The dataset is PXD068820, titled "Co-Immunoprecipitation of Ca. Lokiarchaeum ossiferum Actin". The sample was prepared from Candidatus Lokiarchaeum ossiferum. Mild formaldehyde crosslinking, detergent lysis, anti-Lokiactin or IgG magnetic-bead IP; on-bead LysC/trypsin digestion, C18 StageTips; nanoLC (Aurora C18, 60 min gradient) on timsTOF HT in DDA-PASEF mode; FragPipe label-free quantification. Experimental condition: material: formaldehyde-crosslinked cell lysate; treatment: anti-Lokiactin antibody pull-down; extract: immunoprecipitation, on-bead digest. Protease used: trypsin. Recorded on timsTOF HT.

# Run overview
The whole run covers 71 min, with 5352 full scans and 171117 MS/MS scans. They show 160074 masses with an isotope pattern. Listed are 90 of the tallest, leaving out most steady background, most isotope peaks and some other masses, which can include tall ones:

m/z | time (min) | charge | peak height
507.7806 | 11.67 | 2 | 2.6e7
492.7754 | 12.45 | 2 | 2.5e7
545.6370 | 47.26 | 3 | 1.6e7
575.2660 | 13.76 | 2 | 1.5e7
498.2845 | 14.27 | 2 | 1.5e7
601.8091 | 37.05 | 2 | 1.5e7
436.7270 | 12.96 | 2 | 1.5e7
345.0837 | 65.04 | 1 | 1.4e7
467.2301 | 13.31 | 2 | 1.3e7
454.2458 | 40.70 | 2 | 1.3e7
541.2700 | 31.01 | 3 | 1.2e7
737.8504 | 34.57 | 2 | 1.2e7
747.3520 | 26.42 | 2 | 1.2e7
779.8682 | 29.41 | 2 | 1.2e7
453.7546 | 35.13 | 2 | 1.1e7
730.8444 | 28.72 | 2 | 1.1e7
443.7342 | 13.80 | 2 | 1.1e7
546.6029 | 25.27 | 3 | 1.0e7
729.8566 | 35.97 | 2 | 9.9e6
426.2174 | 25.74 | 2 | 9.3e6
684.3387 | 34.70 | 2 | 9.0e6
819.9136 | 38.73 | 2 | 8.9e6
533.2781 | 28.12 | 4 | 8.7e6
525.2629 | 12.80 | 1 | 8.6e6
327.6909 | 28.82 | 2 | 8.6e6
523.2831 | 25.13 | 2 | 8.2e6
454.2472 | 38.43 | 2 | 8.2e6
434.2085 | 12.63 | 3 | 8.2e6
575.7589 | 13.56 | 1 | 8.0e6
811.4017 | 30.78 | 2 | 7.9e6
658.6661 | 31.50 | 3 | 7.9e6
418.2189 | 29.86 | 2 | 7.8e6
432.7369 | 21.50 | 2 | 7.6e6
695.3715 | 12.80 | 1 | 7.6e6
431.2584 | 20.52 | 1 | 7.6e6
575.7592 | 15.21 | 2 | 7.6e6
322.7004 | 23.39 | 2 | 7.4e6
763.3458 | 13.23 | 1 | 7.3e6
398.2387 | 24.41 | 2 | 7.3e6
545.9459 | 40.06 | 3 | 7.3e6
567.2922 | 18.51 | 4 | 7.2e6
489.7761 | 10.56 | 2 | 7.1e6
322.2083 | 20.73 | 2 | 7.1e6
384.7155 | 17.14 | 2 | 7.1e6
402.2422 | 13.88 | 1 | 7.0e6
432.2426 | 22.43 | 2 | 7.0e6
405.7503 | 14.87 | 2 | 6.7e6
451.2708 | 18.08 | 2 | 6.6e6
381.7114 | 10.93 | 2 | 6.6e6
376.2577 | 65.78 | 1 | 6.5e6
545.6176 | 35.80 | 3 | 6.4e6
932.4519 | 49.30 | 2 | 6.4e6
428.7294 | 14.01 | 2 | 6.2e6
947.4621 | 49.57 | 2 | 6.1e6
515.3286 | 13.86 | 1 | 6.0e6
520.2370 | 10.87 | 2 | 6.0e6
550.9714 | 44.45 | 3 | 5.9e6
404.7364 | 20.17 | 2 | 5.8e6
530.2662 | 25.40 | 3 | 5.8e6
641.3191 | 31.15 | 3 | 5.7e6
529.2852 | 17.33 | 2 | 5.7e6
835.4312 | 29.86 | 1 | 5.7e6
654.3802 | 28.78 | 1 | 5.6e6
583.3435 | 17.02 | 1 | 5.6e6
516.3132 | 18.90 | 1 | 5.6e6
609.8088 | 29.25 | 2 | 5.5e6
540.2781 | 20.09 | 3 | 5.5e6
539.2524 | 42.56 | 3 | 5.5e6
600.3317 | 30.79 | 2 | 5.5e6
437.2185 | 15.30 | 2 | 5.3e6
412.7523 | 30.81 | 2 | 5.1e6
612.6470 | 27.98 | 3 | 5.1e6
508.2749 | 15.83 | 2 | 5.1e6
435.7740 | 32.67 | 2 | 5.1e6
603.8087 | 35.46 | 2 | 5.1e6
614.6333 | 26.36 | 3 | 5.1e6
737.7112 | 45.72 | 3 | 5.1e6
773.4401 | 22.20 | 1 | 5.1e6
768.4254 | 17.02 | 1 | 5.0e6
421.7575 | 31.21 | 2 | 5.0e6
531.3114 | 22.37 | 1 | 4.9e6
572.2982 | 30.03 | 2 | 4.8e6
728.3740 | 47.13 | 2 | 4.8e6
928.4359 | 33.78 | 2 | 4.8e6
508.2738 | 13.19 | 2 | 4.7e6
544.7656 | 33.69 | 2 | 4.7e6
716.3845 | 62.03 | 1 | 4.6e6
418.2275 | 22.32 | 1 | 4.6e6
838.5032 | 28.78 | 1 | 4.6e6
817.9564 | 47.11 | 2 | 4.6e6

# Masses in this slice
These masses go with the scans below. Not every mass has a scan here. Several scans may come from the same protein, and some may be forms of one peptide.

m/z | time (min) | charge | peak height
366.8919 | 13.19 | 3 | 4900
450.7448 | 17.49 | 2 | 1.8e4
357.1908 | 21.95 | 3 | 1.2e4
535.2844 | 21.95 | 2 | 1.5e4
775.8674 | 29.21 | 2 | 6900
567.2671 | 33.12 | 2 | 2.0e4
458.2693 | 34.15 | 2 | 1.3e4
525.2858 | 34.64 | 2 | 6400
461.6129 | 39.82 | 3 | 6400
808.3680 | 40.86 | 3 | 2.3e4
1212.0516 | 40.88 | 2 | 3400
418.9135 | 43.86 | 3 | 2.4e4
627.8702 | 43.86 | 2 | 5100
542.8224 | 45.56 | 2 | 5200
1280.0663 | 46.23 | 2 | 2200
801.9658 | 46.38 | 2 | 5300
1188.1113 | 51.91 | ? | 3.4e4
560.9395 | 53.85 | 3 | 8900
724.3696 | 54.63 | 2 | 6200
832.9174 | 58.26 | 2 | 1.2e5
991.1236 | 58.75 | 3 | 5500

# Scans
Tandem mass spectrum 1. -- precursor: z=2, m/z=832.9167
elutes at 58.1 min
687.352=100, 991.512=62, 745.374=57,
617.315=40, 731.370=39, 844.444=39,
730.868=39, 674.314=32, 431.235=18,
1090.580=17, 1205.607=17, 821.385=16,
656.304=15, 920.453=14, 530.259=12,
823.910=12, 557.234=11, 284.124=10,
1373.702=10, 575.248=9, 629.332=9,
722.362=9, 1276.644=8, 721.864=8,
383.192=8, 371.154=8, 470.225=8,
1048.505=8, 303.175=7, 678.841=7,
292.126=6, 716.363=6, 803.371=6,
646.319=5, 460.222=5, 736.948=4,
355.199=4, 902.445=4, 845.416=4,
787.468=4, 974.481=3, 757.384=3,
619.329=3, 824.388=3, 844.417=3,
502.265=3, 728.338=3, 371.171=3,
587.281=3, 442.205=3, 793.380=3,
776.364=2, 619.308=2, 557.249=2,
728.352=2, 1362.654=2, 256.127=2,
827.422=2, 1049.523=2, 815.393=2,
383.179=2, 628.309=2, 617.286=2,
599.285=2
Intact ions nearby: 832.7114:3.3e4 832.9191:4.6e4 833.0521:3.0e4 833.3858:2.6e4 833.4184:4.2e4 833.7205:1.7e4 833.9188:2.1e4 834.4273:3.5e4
Peptide call: GFSPADVFVQWQQR
Estimated probability: 99%
Lower-ranked matches: nothing close
Matched peaks: internal-SPA at 256.127, internal-PAD at 284.124, b3 at 292.126, y2 at 303.175, internal-SPAD at 371.154, b4-H2O at 371.171, internal-PADV at 383.192, y3 at 431.235, b5-H2O at 442.205, b5 at 460.222, internal-PADVF at 530.259, b6-H2O at 557.234, b6 at 575.248, y4 at 617.315, internal-PADVFV at 629.332, a7 at 646.319, b7-H2O at 656.304, b7 at 674.314, y11-NH3++ at 678.841, y11++ at 687.352, y12-H2O++ at 721.864, y12-NH3++ at 722.362, y5-NH3 at 728.352, y12++ at 730.868, y12++ iso1 at 731.370, y5 at 745.374, b8-H2O at 803.371, b8 at 821.385, prec-H2O++ at 823.910, y6-NH3 at 827.422, y6 at 844.444, b9-H2O at 902.445, b9 at 920.453, y7-NH3 at 974.481, y7 at 991.512, b10 at 1048.505, y8 at 1090.580, y9 at 1205.607, y10 at 1276.644, b12 at 1362.654, y11 at 1373.702

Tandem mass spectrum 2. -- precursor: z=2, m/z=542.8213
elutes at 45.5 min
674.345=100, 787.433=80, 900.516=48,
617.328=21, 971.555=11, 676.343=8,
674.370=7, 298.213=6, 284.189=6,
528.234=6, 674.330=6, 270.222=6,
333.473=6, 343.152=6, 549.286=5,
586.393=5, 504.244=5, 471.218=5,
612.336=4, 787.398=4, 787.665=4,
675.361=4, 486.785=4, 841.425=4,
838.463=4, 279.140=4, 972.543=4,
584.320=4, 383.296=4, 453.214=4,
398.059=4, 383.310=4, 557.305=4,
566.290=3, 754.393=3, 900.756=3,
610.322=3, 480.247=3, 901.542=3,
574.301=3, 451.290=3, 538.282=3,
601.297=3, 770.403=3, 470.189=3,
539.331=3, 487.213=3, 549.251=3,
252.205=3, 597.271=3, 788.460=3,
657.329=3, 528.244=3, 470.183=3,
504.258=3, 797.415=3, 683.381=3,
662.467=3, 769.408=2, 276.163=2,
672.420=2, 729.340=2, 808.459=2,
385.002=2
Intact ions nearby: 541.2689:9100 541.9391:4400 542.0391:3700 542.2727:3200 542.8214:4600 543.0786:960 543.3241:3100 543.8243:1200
Peptide call: LAILGLDNAGK
Estimated probability: 99%
Lower-ranked matches: nothing close
Matched peaks: a3 at 270.222, b3 at 298.213, y5-NH3 at 487.213, y5 at 504.244, y6 at 617.328, y7-NH3 at 657.329, y7 at 674.345, y8-NH3 at 770.403, y8 at 787.433, y9 at 900.516, y10 at 971.555

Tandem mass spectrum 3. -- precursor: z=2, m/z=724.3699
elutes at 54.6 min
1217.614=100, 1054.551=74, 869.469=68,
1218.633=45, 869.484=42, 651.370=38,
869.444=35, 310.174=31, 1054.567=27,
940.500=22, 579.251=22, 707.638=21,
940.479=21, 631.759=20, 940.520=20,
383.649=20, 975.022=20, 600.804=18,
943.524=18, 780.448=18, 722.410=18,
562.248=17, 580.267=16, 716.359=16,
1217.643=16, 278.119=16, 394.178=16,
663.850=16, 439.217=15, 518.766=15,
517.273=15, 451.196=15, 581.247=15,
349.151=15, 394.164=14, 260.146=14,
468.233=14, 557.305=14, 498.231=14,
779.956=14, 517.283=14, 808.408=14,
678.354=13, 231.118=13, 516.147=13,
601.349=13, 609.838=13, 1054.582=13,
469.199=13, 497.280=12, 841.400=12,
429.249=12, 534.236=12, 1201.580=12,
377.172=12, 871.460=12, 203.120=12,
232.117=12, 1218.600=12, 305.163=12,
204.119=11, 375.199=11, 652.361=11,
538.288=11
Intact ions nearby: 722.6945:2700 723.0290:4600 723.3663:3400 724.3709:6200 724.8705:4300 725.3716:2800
Peptide call: MVYNAFALVEYK
Estimated probability: 99%
Lower-ranked matches: nothing close
Matched peaks: a2 at 203.120, b2 at 231.118, y2 at 310.174, internal-YNA at 349.151, b3 at 394.178, y3 at 439.217, y4 at 538.288, b5 at 579.251, y10-NH3++ at 600.804, y5 at 651.370, y6 at 722.410, y7 at 869.484, y8 at 940.520, y9 at 1054.551, y10 at 1217.614

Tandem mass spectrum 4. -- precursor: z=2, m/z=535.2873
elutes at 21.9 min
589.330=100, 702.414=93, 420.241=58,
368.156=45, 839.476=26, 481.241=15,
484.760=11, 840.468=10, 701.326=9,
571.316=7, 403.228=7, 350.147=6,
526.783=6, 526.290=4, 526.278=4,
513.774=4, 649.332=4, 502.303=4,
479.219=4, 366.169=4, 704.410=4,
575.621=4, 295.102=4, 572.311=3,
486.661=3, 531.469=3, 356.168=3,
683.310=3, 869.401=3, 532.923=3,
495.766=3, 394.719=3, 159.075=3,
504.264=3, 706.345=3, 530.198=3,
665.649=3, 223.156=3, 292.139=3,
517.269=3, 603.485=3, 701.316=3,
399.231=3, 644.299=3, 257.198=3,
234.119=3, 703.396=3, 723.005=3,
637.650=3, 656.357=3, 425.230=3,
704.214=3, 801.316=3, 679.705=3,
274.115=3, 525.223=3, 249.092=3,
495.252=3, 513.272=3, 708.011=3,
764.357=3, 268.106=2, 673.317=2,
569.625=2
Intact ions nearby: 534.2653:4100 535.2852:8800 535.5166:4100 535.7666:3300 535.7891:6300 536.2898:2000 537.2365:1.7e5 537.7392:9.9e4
Peptide call: TEHISVVER
Estimated probability: 99%
Lower-ranked matches: nothing close
Matched peaks: b3-H2O at 350.147, b3 at 368.156, y3 at 403.228, y7++ at 420.241, b4 at 481.241, y8++ at 484.760, y4 at 502.303, prec-H2O++ at 526.278, y5-H2O at 571.316, y5-NH3 at 572.311, y5 at 589.330, b6-H2O at 649.332, y6 at 702.414, y7 at 839.476

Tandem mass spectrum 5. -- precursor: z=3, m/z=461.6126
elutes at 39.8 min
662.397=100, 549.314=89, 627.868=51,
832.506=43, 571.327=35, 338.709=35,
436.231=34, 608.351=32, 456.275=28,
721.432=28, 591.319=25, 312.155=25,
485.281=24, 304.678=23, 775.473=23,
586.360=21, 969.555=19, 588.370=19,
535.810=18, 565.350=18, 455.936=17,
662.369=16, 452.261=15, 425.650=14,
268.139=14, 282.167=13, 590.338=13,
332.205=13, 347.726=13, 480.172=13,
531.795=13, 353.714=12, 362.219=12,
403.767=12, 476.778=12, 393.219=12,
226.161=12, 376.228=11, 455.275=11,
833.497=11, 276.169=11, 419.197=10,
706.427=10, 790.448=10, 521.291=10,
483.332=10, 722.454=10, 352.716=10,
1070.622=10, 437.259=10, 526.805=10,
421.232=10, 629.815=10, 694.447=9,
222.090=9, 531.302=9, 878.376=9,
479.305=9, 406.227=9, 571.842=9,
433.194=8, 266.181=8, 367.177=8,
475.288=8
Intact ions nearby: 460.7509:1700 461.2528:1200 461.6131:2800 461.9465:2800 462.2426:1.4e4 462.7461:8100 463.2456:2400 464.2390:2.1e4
Peptide call: KLATHGILLFNR
Estimated probability: 99%
Lower-ranked matches: nothing close
Matched peaks: b5++ at 276.169, b6++ at 304.678, y3-NH3 at 419.197, y3 at 436.231, prec-NH3+++ at 455.936, y8-NH3++ at 476.778, y8++ at 485.281, y9-H2O++ at 526.805, y4-H2O at 531.302, y9++ at 535.810, y4 at 549.314, y10++ at 571.327, b6-H2O at 590.338, b6-NH3 at 591.319, b6 at 608.351, y11++ at 627.868, y5 at 662.397, b7 at 721.432, y6 at 775.473, y7 at 832.506, y8 at 969.555, y9 at 1070.622

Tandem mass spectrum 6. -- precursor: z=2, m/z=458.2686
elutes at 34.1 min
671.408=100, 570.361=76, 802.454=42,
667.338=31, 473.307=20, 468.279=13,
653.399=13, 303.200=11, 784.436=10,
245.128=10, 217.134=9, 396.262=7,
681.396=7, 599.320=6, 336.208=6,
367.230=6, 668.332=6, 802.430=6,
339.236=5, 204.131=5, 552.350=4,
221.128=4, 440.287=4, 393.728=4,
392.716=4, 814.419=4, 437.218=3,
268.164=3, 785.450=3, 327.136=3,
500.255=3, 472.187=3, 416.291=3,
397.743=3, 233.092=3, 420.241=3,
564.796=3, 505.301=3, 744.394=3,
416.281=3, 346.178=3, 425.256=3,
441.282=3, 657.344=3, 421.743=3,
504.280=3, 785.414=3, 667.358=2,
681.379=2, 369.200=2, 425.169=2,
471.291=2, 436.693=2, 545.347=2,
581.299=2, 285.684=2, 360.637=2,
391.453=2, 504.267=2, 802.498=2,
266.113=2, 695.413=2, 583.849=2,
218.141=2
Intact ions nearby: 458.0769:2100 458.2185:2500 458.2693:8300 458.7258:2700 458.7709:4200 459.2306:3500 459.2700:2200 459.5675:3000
Peptide call: IMTPGLVGK
Estimated probability: 99%
Lower-ranked matches: nothing close
Matched peaks: y2 at 204.131, a2 at 217.134, b2 at 245.128, internal-PGL at 268.164, y6++ at 285.684, y3 at 303.200, y7++ at 336.208, b3 at 346.178, y8-H2O++ at 392.716, y4 at 416.291, y5 at 473.307, b5 at 500.255, y6 at 570.361, y7-H2O at 653.399, y7 at 671.408, y8-H2O at 784.436, y8-NH3 at 785.414, y8 at 802.454

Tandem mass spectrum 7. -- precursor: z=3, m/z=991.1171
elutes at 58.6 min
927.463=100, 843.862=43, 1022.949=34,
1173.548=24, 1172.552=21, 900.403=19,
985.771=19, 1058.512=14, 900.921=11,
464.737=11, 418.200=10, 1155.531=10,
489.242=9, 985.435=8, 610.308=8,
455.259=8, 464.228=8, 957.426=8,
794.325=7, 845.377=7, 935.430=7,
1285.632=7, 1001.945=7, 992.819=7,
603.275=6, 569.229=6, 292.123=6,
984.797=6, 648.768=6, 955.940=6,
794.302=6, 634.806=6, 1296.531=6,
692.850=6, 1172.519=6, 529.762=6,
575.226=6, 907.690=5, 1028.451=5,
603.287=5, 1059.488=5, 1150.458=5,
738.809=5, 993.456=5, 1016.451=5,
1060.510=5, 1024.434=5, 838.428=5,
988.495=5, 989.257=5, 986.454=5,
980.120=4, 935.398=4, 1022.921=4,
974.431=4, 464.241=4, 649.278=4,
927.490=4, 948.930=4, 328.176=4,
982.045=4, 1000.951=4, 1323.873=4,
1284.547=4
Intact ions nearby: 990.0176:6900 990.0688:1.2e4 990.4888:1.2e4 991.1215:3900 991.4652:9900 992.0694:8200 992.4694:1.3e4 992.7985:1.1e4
Peptide call: unassigned

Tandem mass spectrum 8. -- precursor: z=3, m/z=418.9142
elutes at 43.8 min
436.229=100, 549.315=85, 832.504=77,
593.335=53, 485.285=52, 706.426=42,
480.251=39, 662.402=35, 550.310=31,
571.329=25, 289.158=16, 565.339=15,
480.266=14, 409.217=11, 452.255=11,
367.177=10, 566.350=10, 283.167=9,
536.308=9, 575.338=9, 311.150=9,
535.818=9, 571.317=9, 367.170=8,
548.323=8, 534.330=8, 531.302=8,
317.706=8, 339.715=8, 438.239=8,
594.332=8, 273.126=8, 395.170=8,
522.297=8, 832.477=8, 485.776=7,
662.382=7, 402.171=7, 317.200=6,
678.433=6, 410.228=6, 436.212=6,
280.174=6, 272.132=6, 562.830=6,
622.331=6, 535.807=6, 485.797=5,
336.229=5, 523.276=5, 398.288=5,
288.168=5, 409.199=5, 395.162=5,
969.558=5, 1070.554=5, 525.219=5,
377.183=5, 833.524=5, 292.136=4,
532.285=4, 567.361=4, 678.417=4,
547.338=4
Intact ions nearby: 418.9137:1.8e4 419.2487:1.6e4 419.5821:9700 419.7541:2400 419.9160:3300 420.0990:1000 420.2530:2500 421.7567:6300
Compared with scan 5, the neutral mass is about 128.10 Da lighter. Recurring here: that scan's y3, y4, y5, y7, y8, y8++, y9++ and y10++. Shifted by that mass: scan 5's b6 to 480.251 (b5 here), b7 to 593.335 (b6 here).
Peptide call: LATHGILLFNR
Estimated probability: 99%
Lower-ranked matches: nothing close
Matched peaks: y2-NH3 at 272.132, b6-H2O++ at 288.168, y2 at 289.158, internal-ATHG at 367.170, internal-THGI at 409.217, y3 at 436.229, b5 at 480.251, y8++ at 485.285, y4-H2O at 531.302, y4-NH3 at 532.285, y9++ at 535.807, y4 at 549.315, y10++ at 571.329, b6-H2O at 575.338, b6 at 593.335, y5 at 662.402, a7 at 678.433, b7 at 706.426, y7 at 832.504, y8 at 969.558

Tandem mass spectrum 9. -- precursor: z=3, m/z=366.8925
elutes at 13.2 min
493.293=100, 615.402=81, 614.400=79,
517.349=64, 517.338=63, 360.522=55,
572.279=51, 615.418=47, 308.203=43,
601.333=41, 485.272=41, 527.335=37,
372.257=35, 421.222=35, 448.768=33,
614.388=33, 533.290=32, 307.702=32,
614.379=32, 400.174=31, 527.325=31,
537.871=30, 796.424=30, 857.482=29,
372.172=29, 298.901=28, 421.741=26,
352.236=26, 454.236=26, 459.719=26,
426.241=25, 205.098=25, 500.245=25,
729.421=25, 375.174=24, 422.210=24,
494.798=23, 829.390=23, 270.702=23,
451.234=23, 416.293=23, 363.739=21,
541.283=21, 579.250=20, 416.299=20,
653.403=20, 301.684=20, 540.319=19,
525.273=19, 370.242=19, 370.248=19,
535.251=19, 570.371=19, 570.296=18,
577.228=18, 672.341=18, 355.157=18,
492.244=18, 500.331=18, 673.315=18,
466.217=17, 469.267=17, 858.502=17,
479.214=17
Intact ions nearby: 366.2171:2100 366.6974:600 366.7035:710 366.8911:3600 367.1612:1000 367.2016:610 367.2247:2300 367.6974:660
Peptide call: LKQDPTIRK
Estimated probability: 99%
Lower-ranked matches: nothing close
Matched peaks: y5++ at 307.702, b3-H2O at 352.236, b3 at 370.248, y3 at 416.299, b4 at 485.272, y8++ at 493.293, y4 at 517.349, y5 at 614.400, y6 at 729.421, y7 at 857.482

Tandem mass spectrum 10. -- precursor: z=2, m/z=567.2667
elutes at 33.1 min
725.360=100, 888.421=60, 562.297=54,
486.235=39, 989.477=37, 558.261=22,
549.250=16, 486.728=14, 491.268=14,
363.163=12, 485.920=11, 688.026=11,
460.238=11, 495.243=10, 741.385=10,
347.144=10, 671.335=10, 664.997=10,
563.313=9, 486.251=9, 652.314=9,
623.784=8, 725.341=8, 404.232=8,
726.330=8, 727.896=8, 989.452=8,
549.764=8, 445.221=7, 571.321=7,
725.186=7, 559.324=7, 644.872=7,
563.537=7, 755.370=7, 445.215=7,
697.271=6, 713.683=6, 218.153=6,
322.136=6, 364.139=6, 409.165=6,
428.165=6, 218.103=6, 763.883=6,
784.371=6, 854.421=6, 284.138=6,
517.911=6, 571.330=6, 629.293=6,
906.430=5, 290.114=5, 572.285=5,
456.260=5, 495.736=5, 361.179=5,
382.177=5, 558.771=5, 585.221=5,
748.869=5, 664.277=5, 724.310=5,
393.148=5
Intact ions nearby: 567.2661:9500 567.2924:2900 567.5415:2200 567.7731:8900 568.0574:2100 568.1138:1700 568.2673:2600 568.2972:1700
Peptide call: GSTYYASWAK
Estimated probability: 99%
Lower-ranked matches: nothing close
Matched peaks: y2 at 218.153, y3 at 404.232, b4 at 409.165, y8-H2O++ at 486.235, y8-NH3++ at 486.728, y4 at 491.268, y8++ at 495.243, prec-H2O++ at 558.261, y5 at 562.297, y6 at 725.360, y7 at 888.421, y8 at 989.477

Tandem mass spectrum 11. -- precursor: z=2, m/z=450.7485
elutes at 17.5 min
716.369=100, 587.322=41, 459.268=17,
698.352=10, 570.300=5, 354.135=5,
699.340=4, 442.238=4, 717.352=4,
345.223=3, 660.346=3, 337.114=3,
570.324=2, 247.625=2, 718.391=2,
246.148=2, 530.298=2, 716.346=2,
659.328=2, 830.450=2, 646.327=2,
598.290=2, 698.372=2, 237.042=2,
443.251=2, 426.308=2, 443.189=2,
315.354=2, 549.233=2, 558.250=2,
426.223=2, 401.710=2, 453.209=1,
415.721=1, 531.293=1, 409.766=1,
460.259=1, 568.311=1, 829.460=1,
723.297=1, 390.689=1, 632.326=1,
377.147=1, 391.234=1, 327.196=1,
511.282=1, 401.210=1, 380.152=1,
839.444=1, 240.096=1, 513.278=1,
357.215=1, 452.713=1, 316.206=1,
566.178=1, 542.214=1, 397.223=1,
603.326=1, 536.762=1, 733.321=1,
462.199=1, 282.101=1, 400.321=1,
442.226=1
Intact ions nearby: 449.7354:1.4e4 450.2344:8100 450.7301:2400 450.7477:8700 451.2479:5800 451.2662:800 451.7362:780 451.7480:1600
Peptide call: AIEQNVAR
Estimated probability: 99%
Lower-ranked matches: nothing close
Matched peaks: y3 at 345.223, b4 at 442.226, prec-NH3++ at 442.238, y4 at 459.268, y5-NH3 at 570.300, y5 at 587.322, y6-H2O at 698.352, y6-NH3 at 699.340, y6 at 716.369, y7 at 829.460

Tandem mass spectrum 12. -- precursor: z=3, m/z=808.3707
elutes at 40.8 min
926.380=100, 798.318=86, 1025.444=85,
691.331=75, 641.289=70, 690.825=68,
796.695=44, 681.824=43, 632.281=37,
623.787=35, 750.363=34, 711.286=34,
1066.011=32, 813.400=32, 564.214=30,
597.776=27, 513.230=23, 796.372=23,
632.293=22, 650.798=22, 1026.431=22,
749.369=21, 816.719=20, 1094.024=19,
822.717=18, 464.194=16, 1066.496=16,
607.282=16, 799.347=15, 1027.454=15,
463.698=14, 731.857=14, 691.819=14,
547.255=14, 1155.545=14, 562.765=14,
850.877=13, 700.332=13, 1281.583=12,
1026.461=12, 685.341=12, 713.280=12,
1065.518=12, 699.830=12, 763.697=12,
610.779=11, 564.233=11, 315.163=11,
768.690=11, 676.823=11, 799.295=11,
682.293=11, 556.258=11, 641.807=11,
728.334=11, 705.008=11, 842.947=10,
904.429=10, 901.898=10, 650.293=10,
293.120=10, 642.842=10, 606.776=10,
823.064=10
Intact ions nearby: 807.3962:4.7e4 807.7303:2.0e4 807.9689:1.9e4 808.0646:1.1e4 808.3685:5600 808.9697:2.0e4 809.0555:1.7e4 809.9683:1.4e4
Peptide call: EYTCKVTQGTTSVVQSFNRGDC
Estimated probability: 99%
Lower-ranked matches: nothing close
Matched peaks: y8++ at 463.698, y9++ at 513.230, b10-H2O++ at 547.255, b10++ at 556.258, y10++ at 562.765, y5 at 564.214, b11-H2O++ at 597.776, b11++ at 606.776, b12-H2O++ at 641.289, b12++ at 650.293, b13-H2O++ at 690.825, b13-NH3++ at 691.331, b13++ at 699.830, b13++ iso1 at 700.332, y6 at 711.286, b14++ at 749.369, y7 at 798.318, b15++ at 813.400, y8 at 926.380, y9 at 1025.444, b19++ at 1065.518, y20++ at 1066.011, b20++ at 1094.024, b12-H2O at 1281.583

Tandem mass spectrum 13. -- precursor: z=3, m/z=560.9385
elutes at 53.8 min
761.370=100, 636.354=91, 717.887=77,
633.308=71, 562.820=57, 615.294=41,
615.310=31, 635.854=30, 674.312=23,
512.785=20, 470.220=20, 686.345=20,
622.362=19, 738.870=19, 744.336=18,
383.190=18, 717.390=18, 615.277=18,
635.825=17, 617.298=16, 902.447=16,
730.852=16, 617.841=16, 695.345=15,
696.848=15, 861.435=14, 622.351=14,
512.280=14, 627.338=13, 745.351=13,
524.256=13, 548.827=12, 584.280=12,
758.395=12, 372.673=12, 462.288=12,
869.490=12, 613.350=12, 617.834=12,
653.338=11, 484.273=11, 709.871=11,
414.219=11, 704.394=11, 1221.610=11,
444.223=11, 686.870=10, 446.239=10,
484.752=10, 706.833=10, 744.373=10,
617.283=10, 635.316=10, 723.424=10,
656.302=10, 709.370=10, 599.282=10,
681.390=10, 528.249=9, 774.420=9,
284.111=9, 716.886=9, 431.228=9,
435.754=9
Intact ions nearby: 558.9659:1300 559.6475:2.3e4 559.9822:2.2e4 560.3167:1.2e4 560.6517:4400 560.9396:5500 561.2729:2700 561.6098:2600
Relative to scan 1, the neutral mass is about 15.97 Da heavier. The peaks in common include that scan's b7 and y3. Shifted by that mass, divided by the ion's charge: that scan's y11++ to 695.345, y12++ to 738.870.
Peptide call: GFSPADVFVQW[+15.9949]QQR
Estimated probability: 90%
Lower-ranked matches: nothing close
Matched peaks: y5-NH3++ at 372.673, internal-PADV at 383.190, y3 at 431.228, y4-H2O at 615.294, y4 at 633.308, b7-H2O at 656.302, b7 at 674.312, y11-H2O++ at 686.345, y11++ at 695.345, y12++ at 738.870, y5-NH3 at 744.336, y5 at 761.370, b9-H2O at 902.447, y9 at 1221.610

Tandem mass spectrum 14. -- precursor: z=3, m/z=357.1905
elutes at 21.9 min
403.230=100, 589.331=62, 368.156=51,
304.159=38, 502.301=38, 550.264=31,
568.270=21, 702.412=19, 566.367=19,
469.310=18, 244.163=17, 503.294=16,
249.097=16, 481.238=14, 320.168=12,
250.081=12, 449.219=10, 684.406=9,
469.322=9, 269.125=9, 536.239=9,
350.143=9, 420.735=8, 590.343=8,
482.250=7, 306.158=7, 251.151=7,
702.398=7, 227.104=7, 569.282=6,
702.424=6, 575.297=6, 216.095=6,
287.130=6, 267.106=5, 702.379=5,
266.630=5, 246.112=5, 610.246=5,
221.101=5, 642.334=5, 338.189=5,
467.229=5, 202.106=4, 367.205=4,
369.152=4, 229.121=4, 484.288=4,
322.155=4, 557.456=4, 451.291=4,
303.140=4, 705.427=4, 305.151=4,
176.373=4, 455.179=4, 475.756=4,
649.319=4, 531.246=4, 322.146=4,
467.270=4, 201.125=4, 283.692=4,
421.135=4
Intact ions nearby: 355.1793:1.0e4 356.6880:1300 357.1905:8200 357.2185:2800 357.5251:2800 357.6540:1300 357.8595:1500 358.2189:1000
Same neutral mass as scan 4, at another charge and at about the same time. The peaks in common include that scan's b3, b4, y3, y4, y5 and y6.
Peptide call: TEHISVVER
Estimated probability: 99%
Lower-ranked matches: nothing close
Matched peaks: internal-IS at 201.125, internal-EH-H2O at 249.097, internal-HI at 251.151, internal-EH at 267.106, y2-NH3 at 287.130, y2 at 304.159, b3-H2O at 350.143, b3 at 368.156, y3 at 403.230, y8-H2O++ at 475.756, b4 at 481.238, y4-H2O at 484.288, y4 at 502.301, b5-H2O at 550.264, b5 at 568.270, y5 at 589.331, y6-H2O at 684.406, y6 at 702.412

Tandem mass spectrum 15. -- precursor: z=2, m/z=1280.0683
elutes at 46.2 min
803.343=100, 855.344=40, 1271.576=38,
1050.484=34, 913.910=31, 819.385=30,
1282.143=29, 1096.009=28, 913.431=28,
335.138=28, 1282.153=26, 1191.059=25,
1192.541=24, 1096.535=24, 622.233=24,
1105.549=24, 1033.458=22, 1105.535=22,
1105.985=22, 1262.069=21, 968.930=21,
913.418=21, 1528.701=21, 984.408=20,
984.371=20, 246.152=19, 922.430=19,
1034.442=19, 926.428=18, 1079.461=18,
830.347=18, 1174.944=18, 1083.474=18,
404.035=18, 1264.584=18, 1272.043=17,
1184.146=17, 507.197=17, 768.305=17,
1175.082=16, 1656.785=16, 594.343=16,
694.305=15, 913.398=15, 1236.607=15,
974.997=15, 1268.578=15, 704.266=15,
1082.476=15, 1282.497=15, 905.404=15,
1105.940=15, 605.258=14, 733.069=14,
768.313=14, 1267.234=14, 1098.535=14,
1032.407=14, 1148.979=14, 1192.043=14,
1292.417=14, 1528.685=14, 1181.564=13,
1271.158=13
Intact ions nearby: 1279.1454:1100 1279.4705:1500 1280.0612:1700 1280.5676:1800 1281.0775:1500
Peptide call: EYTC[+57.0215]KVTQGTTSVVQSFNRGDC[+57.0215] + a sodium ion in place of a proton (+21.982 Da) (site open)
Estimated probability: 40%
Lower-ranked matches: nothing close
Matched peaks: y4 at 507.197, b5 at 704.266, y6 at 768.313, b6 at 803.343, y15-H2O++ at 819.385, y7 at 855.344, y9 at 1082.476, y9 iso1 at 1083.474, b19-H2O++ at 1096.009, b21++ at 1191.059, y11 at 1268.578, prec-NH3++ at 1271.576

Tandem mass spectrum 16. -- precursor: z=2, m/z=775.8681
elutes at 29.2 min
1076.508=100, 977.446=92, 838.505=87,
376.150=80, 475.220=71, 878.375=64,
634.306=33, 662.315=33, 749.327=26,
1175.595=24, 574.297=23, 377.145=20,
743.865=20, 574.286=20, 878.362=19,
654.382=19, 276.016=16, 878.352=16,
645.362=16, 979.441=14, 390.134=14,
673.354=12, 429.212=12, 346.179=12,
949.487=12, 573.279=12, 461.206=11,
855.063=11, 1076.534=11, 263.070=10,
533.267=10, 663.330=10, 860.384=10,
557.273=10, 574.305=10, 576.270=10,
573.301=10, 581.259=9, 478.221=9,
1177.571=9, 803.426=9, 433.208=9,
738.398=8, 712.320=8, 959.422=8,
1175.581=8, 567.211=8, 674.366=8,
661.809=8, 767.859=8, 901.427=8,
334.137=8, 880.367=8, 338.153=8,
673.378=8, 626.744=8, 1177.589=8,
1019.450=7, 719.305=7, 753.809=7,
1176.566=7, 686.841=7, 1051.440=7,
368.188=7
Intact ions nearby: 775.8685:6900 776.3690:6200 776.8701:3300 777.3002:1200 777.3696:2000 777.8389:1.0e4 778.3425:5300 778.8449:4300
Peptide call: IDM[+15.9949]VVVEDTEEQK
Estimated probability: 99%
Lower-ranked matches: nothing close
Matched peaks: internal-DM[+15.9949] at 263.070, internal-M[+15.9949]VV at 346.179, b3 at 376.150, internal-DM[+15.9949]VV at 461.206, b4 at 475.220, y4 at 533.267, b5 at 574.286, y5 at 634.306, a6 at 645.362, y11++ at 661.809, b6 at 673.354, b7-CH4SO at 738.398, prec-CH4SO++ at 743.865, y6 at 749.327, y7 at 878.375, y8-H2O at 959.422, y8 at 977.446, y9 at 1076.508, y10 at 1175.581

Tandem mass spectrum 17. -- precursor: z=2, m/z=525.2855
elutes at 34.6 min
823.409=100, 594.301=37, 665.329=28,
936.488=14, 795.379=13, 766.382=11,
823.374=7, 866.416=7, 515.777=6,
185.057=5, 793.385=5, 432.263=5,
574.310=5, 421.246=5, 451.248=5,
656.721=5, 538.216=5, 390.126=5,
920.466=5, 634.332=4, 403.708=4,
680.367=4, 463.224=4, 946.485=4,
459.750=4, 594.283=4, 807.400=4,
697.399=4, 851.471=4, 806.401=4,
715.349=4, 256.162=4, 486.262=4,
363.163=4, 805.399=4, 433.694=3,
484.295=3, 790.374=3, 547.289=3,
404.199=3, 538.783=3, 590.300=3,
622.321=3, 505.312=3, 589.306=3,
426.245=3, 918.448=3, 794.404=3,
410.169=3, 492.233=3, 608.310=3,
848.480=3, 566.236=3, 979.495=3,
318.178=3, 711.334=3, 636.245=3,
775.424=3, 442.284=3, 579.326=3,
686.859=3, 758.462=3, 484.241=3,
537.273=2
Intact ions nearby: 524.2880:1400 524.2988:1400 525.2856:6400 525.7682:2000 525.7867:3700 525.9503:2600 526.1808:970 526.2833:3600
Peptide call: LLGTAGFNTR
Estimated probability: 99%
Lower-ranked matches: nothing close
Matched peaks: internal-FNT at 363.163, y9-H2O++ at 459.750, y4 at 537.273, y5 at 594.301, y6 at 665.329, y7 at 766.382, y8-H2O at 805.399, y8 at 823.409, y9 at 936.488

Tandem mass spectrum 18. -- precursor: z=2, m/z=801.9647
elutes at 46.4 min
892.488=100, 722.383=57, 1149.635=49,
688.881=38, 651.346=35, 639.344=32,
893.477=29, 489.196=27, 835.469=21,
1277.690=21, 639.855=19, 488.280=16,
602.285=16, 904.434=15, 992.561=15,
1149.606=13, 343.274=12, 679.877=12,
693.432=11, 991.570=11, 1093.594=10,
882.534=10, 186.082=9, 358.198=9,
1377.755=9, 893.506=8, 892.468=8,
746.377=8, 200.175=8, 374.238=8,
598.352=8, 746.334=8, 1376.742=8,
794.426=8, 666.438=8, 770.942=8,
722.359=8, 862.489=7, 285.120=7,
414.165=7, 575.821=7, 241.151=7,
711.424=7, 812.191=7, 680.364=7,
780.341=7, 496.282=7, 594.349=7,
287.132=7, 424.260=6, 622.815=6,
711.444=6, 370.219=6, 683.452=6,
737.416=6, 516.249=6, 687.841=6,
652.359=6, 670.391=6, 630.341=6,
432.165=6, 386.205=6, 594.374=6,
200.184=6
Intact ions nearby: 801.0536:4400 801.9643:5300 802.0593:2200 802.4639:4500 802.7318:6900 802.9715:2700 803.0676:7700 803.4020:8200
Peptide call: LIVQGTVGLAYNNIK
Estimated probability: 99%
Lower-ranked matches: nothing close
Matched peaks: y3 at 374.238, internal-VQGT at 386.205, y4 at 488.280, y9++ at 496.282, y12-H2O++ at 630.341, y12++ at 639.344, y5 at 651.346, y13-H2O++ at 679.877, y13-NH3++ at 680.364, y13++ at 688.881, b7-H2O at 693.432, b7 at 711.444, y6 at 722.383, y7 at 835.469, y8 at 892.488, y9 at 991.570, y11 at 1149.635, y12 at 1277.690, y13 at 1376.742, y13 iso1 at 1377.755

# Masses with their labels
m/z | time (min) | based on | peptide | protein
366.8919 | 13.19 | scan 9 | LKQDPTIRK | GTP-binding protein (A0ABY6HZ94)
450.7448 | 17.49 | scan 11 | AIEQNVAR | NAD-dependent malic enzyme (A0ABY6HWL1)
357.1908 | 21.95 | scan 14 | TEHISVVER | 30S ribosomal protein S7 (A0ABY6HS41)
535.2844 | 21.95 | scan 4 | TEHISVVER | 30S ribosomal protein S7 (A0ABY6HS41)
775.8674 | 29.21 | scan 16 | IDM[+15.9949]VVVEDTEEQK | 30S ribosomal protein S7 (A0ABY6HS41)
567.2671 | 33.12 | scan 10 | GSTYYASWAK | -
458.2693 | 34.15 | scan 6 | IMTPGLVGK | 30S ribosomal protein S7 (A0ABY6HS41)
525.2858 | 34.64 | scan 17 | LLGTAGFNTR | NAD-dependent malic enzyme (A0ABY6HWL1)
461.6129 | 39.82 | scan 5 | KLATHGILLFNR | 30S ribosomal protein S7 (A0ABY6HS41)
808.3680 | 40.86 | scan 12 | EYTCKVTQGTTSVVQSFNRGDC | -
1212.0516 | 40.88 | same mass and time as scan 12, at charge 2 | EYTCKVTQGTTSVVQSFNRGDC | -
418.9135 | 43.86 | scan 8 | LATHGILLFNR | 30S ribosomal protein S7 (A0ABY6HS41)
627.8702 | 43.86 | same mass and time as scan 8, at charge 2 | LATHGILLFNR | 30S ribosomal protein S7 (A0ABY6HS41)
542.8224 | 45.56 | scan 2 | LAILGLDNAGK | GTP-binding protein (A0ABY6HZ94)
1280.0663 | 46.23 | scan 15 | EYTC[+57.0215]KVTQGTTSVVQSFNRGDC[+57.0215], carrying a sodium ion in place of a proton (+21.982 Da) at an undetermined site (only a guess) | -
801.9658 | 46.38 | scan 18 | LIVQGTVGLAYNNIK | 30S ribosomal protein S7 (A0ABY6HS41)
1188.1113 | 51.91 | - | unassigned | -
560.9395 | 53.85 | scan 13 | GFSPADVFVQW[+15.9949]QQR | -
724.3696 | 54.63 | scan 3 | MVYNAFALVEYK | 30S ribosomal protein S7 (A0ABY6HS41)
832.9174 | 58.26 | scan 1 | GFSPADVFVQWQQR | -
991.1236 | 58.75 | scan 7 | unassigned | -

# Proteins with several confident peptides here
- Scans 2 and 9: 2 peptides of GTP-binding protein (NEF87_004951, A0ABY6HZ94). These scans cover residues 17-27 and 140-148 of its 333 residues.
- Scans 3, 4, 5, 6, 8, 14, 16 and 18: 7 peptides of 30S ribosomal protein S7 (NEF87_001569, A0ABY6HS41). These scans cover residues 30-42, 45-56, 95-103, 108-116, 136-147 and 197-211 of its 248 residues.
- Scans 11 and 17: 2 peptides of NAD-dependent malic enzyme (NEF87_004180, A0ABY6HWL1). These scans cover residues 219-228 and 406-413 of its 452 residues.